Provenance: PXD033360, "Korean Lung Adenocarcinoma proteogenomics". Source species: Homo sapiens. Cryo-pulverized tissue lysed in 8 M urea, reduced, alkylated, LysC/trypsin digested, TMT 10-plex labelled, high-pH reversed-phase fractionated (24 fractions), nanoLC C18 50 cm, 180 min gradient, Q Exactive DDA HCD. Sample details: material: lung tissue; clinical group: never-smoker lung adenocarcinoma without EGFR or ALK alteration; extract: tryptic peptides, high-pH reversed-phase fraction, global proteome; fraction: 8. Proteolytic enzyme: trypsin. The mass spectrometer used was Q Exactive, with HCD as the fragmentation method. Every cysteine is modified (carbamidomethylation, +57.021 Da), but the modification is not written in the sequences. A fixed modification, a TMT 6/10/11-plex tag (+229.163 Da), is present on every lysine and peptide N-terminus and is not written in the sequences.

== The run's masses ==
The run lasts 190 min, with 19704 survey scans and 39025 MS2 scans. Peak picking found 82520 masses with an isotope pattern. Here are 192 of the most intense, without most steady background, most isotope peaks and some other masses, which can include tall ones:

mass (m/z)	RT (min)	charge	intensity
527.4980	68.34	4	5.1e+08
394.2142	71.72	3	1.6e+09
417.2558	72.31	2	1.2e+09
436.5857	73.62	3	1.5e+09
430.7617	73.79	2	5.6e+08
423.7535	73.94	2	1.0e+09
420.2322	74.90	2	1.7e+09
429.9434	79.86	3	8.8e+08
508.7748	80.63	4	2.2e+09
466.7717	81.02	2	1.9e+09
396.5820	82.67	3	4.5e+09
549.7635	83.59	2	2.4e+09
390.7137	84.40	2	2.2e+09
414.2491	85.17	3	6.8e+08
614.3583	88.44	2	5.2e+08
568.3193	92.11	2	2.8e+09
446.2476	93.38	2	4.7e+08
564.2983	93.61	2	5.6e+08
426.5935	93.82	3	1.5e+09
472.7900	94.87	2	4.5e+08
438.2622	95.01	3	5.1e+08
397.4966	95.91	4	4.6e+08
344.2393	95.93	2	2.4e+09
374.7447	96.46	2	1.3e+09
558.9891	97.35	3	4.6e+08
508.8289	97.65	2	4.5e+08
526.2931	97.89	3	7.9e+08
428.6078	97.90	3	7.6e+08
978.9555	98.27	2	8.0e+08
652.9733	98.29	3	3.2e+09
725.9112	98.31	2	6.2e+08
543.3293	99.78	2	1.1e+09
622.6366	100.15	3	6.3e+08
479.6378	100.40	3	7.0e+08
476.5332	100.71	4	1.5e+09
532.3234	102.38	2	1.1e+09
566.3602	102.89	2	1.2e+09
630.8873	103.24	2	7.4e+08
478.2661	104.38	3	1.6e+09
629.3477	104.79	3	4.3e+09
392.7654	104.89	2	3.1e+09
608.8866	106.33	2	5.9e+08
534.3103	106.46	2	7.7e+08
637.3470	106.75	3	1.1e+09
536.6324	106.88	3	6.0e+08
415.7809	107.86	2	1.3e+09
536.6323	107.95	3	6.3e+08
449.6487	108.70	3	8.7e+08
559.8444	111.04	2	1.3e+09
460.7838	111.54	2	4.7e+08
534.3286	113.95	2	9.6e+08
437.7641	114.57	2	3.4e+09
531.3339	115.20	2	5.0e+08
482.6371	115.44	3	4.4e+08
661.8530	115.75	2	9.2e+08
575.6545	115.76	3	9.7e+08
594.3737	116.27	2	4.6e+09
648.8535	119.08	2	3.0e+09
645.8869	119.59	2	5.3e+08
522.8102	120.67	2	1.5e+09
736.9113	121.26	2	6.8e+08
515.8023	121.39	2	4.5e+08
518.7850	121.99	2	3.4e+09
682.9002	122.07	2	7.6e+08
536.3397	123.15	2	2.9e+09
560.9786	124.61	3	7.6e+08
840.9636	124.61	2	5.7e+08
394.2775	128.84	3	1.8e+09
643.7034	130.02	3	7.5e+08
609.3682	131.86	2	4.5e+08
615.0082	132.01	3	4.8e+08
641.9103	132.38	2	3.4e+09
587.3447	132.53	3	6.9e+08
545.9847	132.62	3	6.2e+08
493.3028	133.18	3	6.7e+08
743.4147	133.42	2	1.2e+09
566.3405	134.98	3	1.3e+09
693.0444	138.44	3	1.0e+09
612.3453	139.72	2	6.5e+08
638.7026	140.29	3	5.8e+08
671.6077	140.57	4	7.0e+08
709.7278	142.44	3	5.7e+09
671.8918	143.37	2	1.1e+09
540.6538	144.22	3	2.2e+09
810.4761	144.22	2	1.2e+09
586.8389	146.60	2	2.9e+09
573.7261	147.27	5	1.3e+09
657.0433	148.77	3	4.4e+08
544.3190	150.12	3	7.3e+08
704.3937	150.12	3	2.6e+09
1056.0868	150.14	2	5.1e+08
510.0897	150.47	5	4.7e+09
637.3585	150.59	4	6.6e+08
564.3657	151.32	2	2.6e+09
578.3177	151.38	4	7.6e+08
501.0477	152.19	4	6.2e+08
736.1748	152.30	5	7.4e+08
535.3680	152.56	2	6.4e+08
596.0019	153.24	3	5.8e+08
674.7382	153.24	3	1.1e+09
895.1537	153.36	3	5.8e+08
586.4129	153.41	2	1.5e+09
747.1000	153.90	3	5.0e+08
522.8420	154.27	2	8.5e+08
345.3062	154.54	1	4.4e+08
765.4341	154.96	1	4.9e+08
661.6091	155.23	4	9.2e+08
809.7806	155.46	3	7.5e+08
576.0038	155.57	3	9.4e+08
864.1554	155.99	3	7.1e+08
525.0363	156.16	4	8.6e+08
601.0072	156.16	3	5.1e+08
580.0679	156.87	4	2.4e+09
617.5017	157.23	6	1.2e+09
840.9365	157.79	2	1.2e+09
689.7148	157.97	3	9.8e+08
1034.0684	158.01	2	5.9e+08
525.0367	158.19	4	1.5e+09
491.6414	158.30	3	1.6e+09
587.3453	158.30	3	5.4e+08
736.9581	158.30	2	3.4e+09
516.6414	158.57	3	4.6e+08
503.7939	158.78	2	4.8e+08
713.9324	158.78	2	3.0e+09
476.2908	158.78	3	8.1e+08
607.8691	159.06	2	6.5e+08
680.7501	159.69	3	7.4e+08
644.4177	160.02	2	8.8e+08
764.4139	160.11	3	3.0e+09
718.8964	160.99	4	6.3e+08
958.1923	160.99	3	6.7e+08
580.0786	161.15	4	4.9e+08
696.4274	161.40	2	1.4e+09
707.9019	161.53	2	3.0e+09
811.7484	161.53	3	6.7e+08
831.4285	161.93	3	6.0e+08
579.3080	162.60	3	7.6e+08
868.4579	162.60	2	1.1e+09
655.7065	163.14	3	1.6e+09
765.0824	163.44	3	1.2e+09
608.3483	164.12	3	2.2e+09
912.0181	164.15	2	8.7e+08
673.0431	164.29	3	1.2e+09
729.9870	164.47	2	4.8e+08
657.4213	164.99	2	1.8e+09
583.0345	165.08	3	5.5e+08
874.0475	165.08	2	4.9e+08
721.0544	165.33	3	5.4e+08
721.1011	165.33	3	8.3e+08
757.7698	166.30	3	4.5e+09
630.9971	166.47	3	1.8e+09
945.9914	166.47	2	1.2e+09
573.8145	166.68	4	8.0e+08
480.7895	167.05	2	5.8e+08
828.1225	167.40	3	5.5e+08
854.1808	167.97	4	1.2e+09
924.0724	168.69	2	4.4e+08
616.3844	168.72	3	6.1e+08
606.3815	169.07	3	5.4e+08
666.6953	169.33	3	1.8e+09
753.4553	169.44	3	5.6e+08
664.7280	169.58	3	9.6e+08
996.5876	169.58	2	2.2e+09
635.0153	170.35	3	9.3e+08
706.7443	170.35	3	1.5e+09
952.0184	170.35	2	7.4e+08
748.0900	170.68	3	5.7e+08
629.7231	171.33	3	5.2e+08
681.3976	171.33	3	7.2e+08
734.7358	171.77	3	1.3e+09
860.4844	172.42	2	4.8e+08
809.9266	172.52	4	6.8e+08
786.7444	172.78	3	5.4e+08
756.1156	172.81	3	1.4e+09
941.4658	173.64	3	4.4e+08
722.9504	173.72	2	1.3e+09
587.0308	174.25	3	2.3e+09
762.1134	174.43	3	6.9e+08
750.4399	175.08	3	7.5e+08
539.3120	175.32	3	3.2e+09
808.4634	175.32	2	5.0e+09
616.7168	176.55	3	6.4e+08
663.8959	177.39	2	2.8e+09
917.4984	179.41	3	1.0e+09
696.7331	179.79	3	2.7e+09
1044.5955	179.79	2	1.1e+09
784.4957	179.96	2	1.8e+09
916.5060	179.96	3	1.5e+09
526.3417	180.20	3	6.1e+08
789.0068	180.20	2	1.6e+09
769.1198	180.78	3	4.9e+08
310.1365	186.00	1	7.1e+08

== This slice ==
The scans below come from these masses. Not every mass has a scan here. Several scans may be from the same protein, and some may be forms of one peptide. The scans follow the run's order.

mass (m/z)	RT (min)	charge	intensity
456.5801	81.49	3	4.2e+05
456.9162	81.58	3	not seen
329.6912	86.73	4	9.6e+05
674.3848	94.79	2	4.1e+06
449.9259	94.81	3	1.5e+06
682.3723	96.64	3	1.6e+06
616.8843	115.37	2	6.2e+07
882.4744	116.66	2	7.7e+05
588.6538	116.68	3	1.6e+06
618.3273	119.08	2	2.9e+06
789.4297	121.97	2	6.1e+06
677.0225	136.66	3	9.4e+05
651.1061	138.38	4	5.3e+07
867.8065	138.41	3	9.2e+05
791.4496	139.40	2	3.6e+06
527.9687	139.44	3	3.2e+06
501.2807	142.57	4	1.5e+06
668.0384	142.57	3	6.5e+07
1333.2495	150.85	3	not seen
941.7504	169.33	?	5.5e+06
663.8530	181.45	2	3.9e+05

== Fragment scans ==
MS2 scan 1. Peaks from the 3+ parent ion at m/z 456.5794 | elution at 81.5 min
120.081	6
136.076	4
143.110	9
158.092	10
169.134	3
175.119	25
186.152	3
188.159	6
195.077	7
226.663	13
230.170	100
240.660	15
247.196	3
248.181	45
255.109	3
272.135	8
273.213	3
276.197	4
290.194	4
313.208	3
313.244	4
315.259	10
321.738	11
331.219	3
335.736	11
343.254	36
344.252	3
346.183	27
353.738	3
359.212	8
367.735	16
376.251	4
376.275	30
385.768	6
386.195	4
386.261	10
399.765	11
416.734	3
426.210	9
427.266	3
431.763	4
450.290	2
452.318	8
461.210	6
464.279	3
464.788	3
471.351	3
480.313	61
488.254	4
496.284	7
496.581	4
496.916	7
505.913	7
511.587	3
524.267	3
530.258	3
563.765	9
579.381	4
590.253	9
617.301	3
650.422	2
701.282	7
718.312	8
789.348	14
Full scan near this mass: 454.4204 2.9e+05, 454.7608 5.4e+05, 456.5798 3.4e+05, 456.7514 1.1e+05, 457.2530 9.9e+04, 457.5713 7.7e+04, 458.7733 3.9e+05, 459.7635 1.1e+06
Possible peptides: {"IHVAQEDGNR": "99%"}
Assigned peaks: 175.119 [y1] | 346.183 [y3] | 461.210 [y4] | 590.253 [y5] | 718.312 [y6] | 789.348 [y7] | 343.254 [b1] | 480.313 [b2] | 240.660 [b2 2+] | 579.381 [b3] | 290.194 [b3 2+] | 650.422 [b4] | 158.092 [y1-NH3] | 272.135 [y2-NH3] | 701.282 [y6-NH3] | 315.259 [a1] | 452.318 [a2] | 230.170 [intact tag]

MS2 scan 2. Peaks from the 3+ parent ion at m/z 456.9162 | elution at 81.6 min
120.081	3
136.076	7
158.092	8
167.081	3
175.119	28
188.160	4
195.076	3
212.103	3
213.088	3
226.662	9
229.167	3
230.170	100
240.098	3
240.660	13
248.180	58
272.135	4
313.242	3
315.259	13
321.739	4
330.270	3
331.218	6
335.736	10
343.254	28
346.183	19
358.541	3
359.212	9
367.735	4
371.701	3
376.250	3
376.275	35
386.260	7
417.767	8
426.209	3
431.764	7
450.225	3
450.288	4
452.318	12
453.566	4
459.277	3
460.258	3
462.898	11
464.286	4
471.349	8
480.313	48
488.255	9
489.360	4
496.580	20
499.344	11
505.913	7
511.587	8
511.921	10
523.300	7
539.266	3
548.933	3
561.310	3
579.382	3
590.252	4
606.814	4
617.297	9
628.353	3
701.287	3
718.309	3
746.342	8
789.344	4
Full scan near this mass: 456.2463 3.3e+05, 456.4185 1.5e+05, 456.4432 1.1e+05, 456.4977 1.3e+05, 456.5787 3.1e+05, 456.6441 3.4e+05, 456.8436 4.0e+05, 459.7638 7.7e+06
Possible peptides: {"IHVAQEDGNR with an M+1 precursor": "90%"}
Assigned peaks: 175.119 [y1] | 346.183 [y3] | 590.252 [y5] | 718.309 [y6] | 789.344 [y7] | 343.254 [b1] | 480.313 [b2] | 240.660 [b2 2+] | 579.382 [b3] | 158.092 [y1-NH3] | 272.135 [y2-NH3] | 701.287 [y6-NH3] | 315.259 [a1] | 452.318 [a2] | 230.170 [intact tag]

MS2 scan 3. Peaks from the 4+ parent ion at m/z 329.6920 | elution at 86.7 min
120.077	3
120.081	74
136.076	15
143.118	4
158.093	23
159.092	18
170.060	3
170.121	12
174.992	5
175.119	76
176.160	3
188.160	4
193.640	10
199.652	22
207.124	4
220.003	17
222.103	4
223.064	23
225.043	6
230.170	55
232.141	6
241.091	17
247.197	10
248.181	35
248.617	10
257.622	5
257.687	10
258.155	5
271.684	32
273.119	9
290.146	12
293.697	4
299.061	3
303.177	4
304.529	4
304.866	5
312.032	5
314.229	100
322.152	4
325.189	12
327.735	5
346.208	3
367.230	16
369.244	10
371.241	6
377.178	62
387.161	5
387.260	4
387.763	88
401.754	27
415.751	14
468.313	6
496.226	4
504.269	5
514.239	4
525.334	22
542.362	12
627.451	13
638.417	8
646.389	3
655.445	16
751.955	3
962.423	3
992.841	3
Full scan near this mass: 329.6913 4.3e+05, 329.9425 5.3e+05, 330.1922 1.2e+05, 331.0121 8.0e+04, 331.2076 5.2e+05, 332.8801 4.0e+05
Possible peptides: {"RVGLFHSDR": "99%"}
Assigned peaks: 175.119 [y1] | 290.146 [y2] | 377.178 [y3] | 514.239 [y4] | 257.622 [y4 2+] | 193.640 [b1 2+] | 542.362 [b3] | 271.684 [b3 2+] | 655.445 [b4] | 158.093 [y1-NH3] | 273.119 [y2-NH3] | 496.226 [y4-H2O] | 248.617 [y4-H2O 2+] | 322.152 [y5-H2O 2+] | 468.313 [b2-NH3] | 525.334 [b3-NH3] | 638.417 [b4-NH3] | 627.451 [a4] | 325.189 [precursor-H2O 4+] | 120.081 [Imm-F] | 230.170 [intact tag]

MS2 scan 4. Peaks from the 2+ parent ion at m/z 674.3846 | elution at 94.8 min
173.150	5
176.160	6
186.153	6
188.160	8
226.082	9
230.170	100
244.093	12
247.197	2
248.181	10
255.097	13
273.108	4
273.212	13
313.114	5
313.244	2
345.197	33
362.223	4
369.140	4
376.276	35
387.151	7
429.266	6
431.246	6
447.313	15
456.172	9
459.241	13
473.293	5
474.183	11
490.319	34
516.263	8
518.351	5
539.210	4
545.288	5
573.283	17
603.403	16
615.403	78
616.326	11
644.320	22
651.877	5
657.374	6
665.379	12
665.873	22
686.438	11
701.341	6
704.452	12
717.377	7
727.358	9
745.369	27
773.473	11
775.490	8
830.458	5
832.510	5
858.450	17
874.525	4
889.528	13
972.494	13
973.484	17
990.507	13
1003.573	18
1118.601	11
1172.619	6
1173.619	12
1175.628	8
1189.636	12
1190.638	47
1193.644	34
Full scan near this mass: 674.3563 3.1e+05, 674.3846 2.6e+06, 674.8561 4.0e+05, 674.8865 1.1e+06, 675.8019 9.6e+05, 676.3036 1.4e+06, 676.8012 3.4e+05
Possible peptides: {"DNGGATINK": "99%"}
Assigned peaks: 376.276 [y1] | 490.319 [y2] | 603.403 [y3] | 704.452 [y4] | 775.490 [y5] | 832.510 [y6] | 889.528 [y7] | 1003.573 [y8] | 345.197 [b1] | 459.241 [b2] | 516.263 [b3] | 573.283 [b4] | 644.320 [b5] | 745.369 [b6] | 858.450 [b7] | 972.494 [b8] | 473.293 [y2-NH3] | 686.438 [y4-H2O] | 727.358 [b6-H2O] | 431.246 [a2] | 545.288 [a4] | 616.326 [a5] | 717.377 [a6] | 830.458 [a7] | 665.379 [precursor-H2O 2+] | 665.873 [precursor-NH3 2+] | 230.170 [intact tag]

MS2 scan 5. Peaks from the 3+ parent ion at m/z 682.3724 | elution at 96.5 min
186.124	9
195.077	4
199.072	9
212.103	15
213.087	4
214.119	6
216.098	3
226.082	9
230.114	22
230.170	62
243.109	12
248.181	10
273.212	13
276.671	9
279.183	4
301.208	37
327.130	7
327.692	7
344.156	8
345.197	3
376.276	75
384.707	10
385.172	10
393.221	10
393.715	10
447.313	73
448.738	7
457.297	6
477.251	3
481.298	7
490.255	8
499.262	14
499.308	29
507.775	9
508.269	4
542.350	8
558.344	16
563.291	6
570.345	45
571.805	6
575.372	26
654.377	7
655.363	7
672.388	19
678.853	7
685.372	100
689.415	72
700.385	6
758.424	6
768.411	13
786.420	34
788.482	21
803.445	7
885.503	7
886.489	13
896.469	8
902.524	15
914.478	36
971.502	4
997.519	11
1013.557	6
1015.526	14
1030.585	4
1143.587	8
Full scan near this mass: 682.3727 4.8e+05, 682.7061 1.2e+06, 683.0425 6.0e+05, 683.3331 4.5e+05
Possible peptides: {"APTADTQTQNVNQAK": "99%"}
Assigned peaks: 376.276 [y1] | 447.313 [y2] | 575.372 [y3] | 689.415 [y4] | 788.482 [y5] | 902.524 [y6] | 1030.585 [y7] | 301.208 [b1] | 499.308 [b3] | 570.345 [b4] | 685.372 [b5] | 786.420 [b6] | 914.478 [b7] | 1015.526 [b8] | 1143.587 [b9] | 558.344 [y3-NH3] | 672.388 [y4-NH3] | 885.503 [y6-NH3] | 1013.557 [y7-NH3] | 481.298 [b3-H2O] | 768.411 [b6-H2O] | 896.469 [b7-H2O] | 997.519 [b8-H2O] | 273.212 [a1] | 542.350 [a4] | 758.424 [a6] | 886.489 [a7] | 186.124 [internal-NV-CO] | 212.103 [internal-TQ-H2O] | 214.119 [internal-NV] | 230.114 [internal-TQ] | 243.109 [internal-QN] | 344.156 [internal-TQN] | 385.172 [internal-PTAD] | 230.170 [intact tag]

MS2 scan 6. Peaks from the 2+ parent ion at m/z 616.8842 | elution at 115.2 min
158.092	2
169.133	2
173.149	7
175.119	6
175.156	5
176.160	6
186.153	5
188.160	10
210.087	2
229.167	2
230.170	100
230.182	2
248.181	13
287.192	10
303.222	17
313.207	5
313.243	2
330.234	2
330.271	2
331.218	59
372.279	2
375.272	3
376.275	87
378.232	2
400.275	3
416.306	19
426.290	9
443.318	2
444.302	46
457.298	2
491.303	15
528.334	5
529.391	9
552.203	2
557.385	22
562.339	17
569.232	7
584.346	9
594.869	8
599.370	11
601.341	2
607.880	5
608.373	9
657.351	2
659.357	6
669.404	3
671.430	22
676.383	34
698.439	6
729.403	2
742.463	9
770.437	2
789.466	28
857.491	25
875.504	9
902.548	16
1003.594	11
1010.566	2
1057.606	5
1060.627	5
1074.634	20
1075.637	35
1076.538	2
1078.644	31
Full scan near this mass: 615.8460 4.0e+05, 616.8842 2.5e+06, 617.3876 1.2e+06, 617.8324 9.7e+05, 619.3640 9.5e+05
Possible peptides: {"TIINADK": "99%"}
Assigned peaks: 376.275 [y1] | 491.303 [y2] | 562.339 [y3] | 676.383 [y4] | 789.466 [y5] | 902.548 [y6] | 331.218 [b1] | 444.302 [b2] | 557.385 [b3] | 671.430 [b4] | 742.463 [b5] | 857.491 [b6] | 659.357 [y4-NH3] | 426.290 [b2-H2O] | 303.222 [a1] | 416.306 [a2] | 529.391 [a3] | 607.880 [precursor-H2O 2+] | 608.373 [precursor-NH3 2+] | 230.170 [intact tag]

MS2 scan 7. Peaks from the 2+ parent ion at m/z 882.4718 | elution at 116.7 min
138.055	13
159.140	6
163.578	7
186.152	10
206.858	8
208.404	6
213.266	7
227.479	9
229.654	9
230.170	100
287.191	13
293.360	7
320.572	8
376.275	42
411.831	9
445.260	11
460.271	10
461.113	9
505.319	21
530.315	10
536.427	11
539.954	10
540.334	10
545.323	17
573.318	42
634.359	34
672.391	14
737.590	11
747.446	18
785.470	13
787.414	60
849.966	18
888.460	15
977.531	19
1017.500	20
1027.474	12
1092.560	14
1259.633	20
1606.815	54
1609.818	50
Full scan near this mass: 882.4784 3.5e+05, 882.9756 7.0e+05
Possible peptides: {"GGTQVDTEIEEK": "99%"}
Assigned peaks: 376.275 [y1] | 505.319 [y2] | 634.359 [y3] | 747.446 [y4] | 977.531 [y6] | 1092.560 [y7] | 287.191 [b1] | 445.260 [b3] | 573.318 [b4] | 672.391 [b5] | 787.414 [b6] | 888.460 [b7] | 1017.500 [b8] | 1259.633 [b10] | 545.323 [a4] | 230.170 [intact tag]

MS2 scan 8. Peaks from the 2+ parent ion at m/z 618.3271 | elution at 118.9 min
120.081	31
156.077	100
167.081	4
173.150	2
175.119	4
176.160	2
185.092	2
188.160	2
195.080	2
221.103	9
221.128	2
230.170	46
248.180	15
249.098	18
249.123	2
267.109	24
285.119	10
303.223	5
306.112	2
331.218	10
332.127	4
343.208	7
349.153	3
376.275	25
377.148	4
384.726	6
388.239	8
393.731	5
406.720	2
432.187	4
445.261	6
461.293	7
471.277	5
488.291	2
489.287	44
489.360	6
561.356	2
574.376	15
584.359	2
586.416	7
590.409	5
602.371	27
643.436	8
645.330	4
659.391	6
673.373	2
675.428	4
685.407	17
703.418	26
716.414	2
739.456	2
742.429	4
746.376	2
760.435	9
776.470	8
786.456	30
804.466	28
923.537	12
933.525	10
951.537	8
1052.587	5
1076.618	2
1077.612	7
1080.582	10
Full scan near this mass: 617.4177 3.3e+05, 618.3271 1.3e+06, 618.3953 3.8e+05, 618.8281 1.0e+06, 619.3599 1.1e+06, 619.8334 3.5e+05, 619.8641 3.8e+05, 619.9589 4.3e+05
Possible peptides: {"TGTITTFEH": "99%"}
Assigned peaks: 156.077 [y1] | 285.119 [y2] | 432.187 [y3] | 331.218 [b1] | 388.239 [b2] | 489.287 [b3] | 602.371 [b4] | 703.418 [b5] | 804.466 [b6] | 951.537 [b7] | 1080.582 [b8] | 267.109 [y2-H2O] | 471.277 [b3-H2O] | 584.359 [b4-H2O] | 685.407 [b5-H2O] | 786.456 [b6-H2O] | 933.525 [b7-H2O] | 303.223 [a1] | 461.293 [a3] | 574.376 [a4] | 675.428 [a5] | 776.470 [a6] | 923.537 [a7] | 1052.587 [a8] | 221.128 [internal-TF-CO] | 249.123 [internal-TF] | 120.081 [Imm-F] | 230.170 [intact tag]

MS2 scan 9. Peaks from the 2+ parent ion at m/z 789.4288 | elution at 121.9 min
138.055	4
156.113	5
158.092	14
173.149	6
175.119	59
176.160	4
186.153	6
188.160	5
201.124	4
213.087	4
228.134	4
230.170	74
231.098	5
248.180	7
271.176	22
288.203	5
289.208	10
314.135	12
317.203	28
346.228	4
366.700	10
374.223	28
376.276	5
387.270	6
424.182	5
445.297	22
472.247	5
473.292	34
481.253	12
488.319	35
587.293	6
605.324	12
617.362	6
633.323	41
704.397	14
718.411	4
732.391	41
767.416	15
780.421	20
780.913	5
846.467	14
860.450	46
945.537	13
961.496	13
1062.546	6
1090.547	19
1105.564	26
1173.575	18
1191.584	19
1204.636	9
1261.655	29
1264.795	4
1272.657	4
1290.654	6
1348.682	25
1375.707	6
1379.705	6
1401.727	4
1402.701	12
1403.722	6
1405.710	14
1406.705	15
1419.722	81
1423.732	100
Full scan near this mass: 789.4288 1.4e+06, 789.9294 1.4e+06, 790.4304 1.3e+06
Possible peptides: {"SGVCVQTETVLR": "99%"}
Assigned peaks: 175.119 [y1] | 288.203 [y2] | 387.270 [y3] | 488.319 [y4] | 617.362 [y5] | 718.411 [y6] | 846.467 [y7] | 945.537 [y8] | 1105.564 [y9] | 1204.636 [y10] | 1261.655 [y11] | 317.203 [b1] | 374.223 [b2] | 473.292 [b3] | 633.323 [b4] | 732.391 [b5] | 860.450 [b6] | 961.496 [b7] | 1090.547 [b8] | 1191.584 [b9] | 1290.654 [b10] | 158.092 [y1-NH3] | 271.176 [y2-NH3] | 1173.575 [b9-H2O] | 289.208 [a1] | 346.228 [a2] | 445.297 [a3] | 605.324 [a4] | 704.397 [a5] | 1062.546 [a8] | 780.421 [precursor-H2O 2+] | 780.913 [precursor-NH3 2+] | 201.124 [internal-TV] | 213.087 [internal-TE-H2O] | 228.134 [internal-VQ] | 231.098 [internal-TE] | 230.170 [intact tag]

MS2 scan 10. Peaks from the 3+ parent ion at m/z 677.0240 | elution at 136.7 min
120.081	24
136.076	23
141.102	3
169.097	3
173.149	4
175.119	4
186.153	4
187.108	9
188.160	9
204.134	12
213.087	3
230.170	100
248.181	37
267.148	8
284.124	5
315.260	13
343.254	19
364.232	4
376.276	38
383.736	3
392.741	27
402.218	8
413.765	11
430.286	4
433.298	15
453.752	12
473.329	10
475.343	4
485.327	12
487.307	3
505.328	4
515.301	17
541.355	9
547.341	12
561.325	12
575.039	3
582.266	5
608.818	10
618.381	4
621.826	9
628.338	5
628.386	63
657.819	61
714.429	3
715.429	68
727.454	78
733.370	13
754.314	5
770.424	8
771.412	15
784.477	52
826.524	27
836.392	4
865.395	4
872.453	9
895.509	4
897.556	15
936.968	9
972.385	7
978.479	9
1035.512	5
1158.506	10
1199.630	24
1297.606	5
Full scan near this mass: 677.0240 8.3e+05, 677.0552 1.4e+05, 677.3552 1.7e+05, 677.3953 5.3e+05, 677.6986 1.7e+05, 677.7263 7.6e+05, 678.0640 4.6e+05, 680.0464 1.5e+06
Possible peptides: {"LW[Dioxidation]GDRYFDPANGK": "90%"}
Assigned peaks: 376.276 [y1] | 433.298 [y2] | 547.341 [y3] | 618.381 [y4] | 715.429 [y5] | 343.254 [b1] | 561.325 [b2] | 733.370 [b4] | 657.819 [b8 2+] | 872.453 [b5-NH3] | 1035.512 [b6-NH3] | 1297.606 [b8-NH3] | 315.260 [a1] | 284.124 [internal-DPA] | 582.266 [internal-DRYF] | 120.081 [Imm-F] | 136.076 [Imm-Y] | 230.170 [intact tag]

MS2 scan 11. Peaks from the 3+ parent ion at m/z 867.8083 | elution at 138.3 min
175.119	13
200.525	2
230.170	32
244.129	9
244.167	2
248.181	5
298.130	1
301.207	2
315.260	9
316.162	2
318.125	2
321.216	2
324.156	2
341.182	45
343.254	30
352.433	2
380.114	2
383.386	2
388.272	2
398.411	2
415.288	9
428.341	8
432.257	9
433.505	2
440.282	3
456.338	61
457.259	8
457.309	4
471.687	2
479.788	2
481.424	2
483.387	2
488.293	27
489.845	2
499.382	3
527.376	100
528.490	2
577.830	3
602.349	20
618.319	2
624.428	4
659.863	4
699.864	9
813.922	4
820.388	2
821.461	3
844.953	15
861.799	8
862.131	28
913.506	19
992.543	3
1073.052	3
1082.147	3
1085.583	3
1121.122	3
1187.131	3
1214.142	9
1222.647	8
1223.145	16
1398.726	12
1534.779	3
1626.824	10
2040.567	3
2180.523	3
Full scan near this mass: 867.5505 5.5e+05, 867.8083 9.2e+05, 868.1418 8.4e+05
Possible peptides: {"ARPFPDGLAEDIDKGEVSAR": "99%"}
Assigned peaks: 175.119 [y1] | 432.257 [y4] | 618.319 [y6] | 488.293 [y7 2+] | 602.349 [y9 2+] | 659.863 [y10 2+] | 844.953 [y14 2+] | 1073.052 [y18 2+] | 301.207 [b1] | 457.309 [b2] | 913.506 [b6] | 457.259 [b6 2+] | 577.830 [b9 2+] | 1398.726 [b11] | 699.864 [b11 2+] | 1626.824 [b13] | 813.922 [b13 2+] | 992.543 [b14 2+] | 1085.583 [b16 2+] | 1214.142 [b19 2+] | 316.162 [y3-NH3] | 440.282 [b2-NH3] | 861.799 [precursor-H2O 3+] | 862.131 [precursor-NH3 3+] | 230.170 [intact tag]

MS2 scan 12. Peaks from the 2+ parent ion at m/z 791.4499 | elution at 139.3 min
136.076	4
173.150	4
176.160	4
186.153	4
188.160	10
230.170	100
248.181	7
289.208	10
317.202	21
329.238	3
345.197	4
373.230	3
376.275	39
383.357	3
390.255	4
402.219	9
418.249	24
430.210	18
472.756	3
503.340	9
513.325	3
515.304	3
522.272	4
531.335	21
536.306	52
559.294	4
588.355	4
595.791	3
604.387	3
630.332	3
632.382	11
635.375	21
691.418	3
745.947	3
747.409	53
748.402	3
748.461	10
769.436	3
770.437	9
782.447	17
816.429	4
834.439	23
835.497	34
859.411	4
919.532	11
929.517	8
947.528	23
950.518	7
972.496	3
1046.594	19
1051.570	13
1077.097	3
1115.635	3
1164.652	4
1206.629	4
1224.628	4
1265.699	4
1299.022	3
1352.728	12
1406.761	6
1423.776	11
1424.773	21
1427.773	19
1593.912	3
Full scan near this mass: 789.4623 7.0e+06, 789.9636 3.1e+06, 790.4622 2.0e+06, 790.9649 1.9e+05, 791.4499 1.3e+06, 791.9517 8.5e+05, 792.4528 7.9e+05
Possible peptides: {"STLTDSLVCK": "99%"}
Assigned peaks: 376.275 [y1] | 536.306 [y2] | 635.375 [y3] | 748.461 [y4] | 835.497 [y5] | 950.518 [y6] | 1051.570 [y7] | 1164.652 [y8] | 1265.699 [y9] | 317.202 [b1] | 418.249 [b2] | 531.335 [b3] | 632.382 [b4] | 747.409 [b5] | 834.439 [b6] | 947.528 [b7] | 1046.594 [b8] | 1206.629 [b9] | 513.325 [b3-H2O] | 816.429 [b6-H2O] | 929.517 [b7-H2O] | 289.208 [a1] | 390.255 [a2] | 503.340 [a3] | 604.387 [a4] | 919.532 [a7] | 782.447 [precursor-H2O 2+] | 230.170 [intact tag]

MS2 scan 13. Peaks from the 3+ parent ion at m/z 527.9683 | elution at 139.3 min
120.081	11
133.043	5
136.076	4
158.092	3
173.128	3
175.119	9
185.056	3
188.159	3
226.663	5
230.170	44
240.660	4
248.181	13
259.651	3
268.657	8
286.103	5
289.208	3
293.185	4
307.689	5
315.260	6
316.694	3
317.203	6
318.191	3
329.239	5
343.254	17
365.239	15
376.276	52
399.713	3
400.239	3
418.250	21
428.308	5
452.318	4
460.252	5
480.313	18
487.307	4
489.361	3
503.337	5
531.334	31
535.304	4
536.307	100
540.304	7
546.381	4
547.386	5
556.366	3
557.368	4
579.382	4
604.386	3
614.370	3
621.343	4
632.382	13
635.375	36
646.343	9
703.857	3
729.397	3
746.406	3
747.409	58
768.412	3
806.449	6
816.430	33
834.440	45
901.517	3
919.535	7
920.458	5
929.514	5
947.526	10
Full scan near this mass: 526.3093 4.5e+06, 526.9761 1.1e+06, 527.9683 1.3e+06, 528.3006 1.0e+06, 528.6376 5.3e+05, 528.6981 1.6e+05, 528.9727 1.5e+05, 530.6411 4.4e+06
The same neutral mass as scan 12, in a different charge state and at about the same time. Recurring here: that scan's b3, b4, b5, b6, b7, y1, y2 and y3.
Possible peptides: {"STLTDSLVCK": "99%"}
Assigned peaks: 376.276 [y1] | 536.307 [y2] | 268.657 [y2 2+] | 635.375 [y3] | 318.191 [y3 2+] | 317.203 [b1] | 418.250 [b2] | 531.334 [b3] | 632.382 [b4] | 747.409 [b5] | 834.440 [b6] | 947.526 [b7] | 400.239 [b2-H2O] | 614.370 [b4-H2O] | 729.397 [b5-H2O] | 816.430 [b6-H2O] | 929.514 [b7-H2O] | 289.208 [a1] | 503.337 [a3] | 604.386 [a4] | 806.449 [a6] | 919.535 [a7] | 133.043 [Imm-C(cam)] | 230.170 [intact tag]

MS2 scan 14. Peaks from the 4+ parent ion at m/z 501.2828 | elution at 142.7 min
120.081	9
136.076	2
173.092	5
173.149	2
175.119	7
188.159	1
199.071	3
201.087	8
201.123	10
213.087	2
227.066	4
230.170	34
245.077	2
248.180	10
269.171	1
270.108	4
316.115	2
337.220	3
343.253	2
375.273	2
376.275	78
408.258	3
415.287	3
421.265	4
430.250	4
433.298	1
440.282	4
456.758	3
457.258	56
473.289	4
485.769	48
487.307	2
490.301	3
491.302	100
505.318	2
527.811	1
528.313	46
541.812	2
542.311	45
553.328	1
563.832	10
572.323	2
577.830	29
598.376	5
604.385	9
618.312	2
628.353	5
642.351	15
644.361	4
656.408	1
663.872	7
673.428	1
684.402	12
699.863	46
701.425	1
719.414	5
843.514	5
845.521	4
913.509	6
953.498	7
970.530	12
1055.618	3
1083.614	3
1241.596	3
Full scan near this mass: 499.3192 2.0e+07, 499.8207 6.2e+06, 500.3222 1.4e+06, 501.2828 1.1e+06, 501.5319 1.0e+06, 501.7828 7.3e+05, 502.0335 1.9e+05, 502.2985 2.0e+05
Against scan 11, this peptide measures about 599.30 Da lighter. The peaks in common include that scan's b6, b6 2+, b9 2+ and b11 2+.
Possible peptides: {"ARPFPDGLAEDIDK": "99%"}
Assigned peaks: 376.275 [y1] | 491.302 [y2] | 604.385 [y3] | 719.414 [y4] | 701.425 [b4] | 913.509 [b6] | 457.258 [b6 2+] | 970.530 [b7] | 485.769 [b7 2+] | 1083.614 [b8] | 542.311 [b8 2+] | 577.830 [b9 2+] | 642.351 [b10 2+] | 699.863 [b11 2+] | 473.289 [y2-H2O] | 440.282 [b2-NH3] | 269.171 [b3-NH3 2+] | 684.402 [b4-NH3] | 953.498 [b7-NH3] | 1055.618 [a8] | 173.092 [internal-AE-CO] | 201.087 [internal-AE] | 213.087 [internal-PD] | 227.066 [internal-ED-H2O] | 245.077 [internal-ED] | 270.108 [internal-PDG] | 316.115 [internal-AED] | 120.081 [Imm-F] | 230.170 [intact tag]

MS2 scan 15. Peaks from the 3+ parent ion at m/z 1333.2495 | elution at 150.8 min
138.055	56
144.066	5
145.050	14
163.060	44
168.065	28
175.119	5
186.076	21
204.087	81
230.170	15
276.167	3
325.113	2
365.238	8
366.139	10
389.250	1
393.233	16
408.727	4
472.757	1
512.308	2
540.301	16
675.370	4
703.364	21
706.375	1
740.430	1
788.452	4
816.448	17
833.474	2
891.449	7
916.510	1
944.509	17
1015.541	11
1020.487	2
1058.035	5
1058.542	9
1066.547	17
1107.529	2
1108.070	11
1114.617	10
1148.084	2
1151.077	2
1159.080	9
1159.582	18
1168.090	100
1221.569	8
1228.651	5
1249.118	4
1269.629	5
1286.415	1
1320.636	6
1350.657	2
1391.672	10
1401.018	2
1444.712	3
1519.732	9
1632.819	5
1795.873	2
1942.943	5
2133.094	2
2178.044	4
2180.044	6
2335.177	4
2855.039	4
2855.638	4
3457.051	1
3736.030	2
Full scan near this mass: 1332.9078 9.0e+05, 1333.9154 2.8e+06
Possible peptides: {"YFYLQAVNSEGQN[Glycan:HexNAc2Hex9]LTR with an M+1 precursor": "90%"}
Assigned peaks: 175.119 [y1] | 276.167 [y2] | 389.250 [y3] | 393.233 [b1] | 540.301 [b2] | 703.364 [b3] | 816.448 [b4] | 944.509 [b5] | 1015.541 [b6] | 1114.617 [b7] | 1228.651 [b8] | 706.375 [y13-H2O 2+] | 365.238 [a1] | 512.308 [a2] | 675.370 [a3] | 788.452 [a4] | 916.510 [a5] | 138.055 [HexNAc fragment oxonium] | 144.066 [HexNAc fragment oxonium] | 168.065 [HexNAc-2H2O oxonium] | 186.076 [HexNAc-H2O oxonium] | 204.087 [HexNAc oxonium] | 366.139 [HexHexNAc oxonium] | 1066.547 [Y0 2+] | 1168.090 [Y1 2+] | 1269.629 [Y2 2+] | 1350.657 [Y3 2+] | 2335.177 [Y1] | 230.170 [intact tag]

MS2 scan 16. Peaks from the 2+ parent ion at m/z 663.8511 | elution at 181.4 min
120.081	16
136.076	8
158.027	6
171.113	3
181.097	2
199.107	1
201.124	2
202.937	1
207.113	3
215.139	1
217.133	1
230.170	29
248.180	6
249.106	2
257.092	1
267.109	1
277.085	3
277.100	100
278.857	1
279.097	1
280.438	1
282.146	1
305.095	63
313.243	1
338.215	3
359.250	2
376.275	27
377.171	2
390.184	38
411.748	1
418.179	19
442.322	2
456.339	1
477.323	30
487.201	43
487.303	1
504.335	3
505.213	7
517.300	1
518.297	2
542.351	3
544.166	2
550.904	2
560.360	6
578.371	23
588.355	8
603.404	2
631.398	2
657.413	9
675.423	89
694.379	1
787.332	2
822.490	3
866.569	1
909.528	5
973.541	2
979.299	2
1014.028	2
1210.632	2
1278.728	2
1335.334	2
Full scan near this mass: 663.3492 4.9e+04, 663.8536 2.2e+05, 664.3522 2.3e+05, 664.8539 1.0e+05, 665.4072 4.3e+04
Possible peptides: unidentified

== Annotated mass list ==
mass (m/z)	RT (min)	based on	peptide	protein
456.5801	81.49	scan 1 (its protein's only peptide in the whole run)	IHVAQEDGNR	GSAP (rests on one peptide)
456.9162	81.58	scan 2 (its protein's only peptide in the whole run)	IHVAQEDGNR with an M+1 precursor	GSAP (rests on one peptide)
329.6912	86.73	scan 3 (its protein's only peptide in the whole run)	RVGLFHSDR	PHC2 (rests on one peptide)
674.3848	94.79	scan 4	DNGGATINK	FNDC3A
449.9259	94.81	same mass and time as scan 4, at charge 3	DNGGATINK	FNDC3A
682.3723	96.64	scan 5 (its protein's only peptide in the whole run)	APTADTQTQNVNQAK	MAGED1 (rests on one peptide)
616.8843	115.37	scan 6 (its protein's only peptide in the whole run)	TIINADK	PPP3R1 (rests on one peptide)
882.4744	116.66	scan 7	GGTQVDTEIEEK	FNDC3A
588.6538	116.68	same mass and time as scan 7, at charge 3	GGTQVDTEIEEK	FNDC3A
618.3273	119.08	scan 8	TGTITTFEH	EEF2
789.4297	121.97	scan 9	SGVCVQTETVLR	EEF2
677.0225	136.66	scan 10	LW[Dioxidation]GDRYFDPANGK	EEF2
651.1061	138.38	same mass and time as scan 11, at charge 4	ARPFPDGLAEDIDKGEVSAR	EEF2
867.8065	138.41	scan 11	ARPFPDGLAEDIDKGEVSAR	EEF2
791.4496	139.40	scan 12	STLTDSLVCK	EEF2
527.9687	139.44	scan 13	STLTDSLVCK	EEF2
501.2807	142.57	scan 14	ARPFPDGLAEDIDK	EEF2
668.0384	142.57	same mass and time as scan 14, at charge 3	ARPFPDGLAEDIDK	EEF2
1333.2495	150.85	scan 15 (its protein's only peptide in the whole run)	YFYLQAVNSEGQN[Glycan:HexNAc2Hex9]LTR with an M+1 precursor	POGLUT3 (rests on one peptide)
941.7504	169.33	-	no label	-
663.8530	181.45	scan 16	no label	-

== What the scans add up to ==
- Scans 4 and 7: 2 peptides of Fibronectin type-III domain-containing protein 3A (FNDC3A, Q9Y2H6). These scans cover residues 244-255 and 590-598 of its 1198 residues.
- Scans 8, 9, 10, 11, 12, 13 and 14: 6 peptides of Elongation factor 2 (EEF2, P13639). These scans cover residues 33-42, 133-144, 260-272, 482-490 and 606-625 of its 858 residues.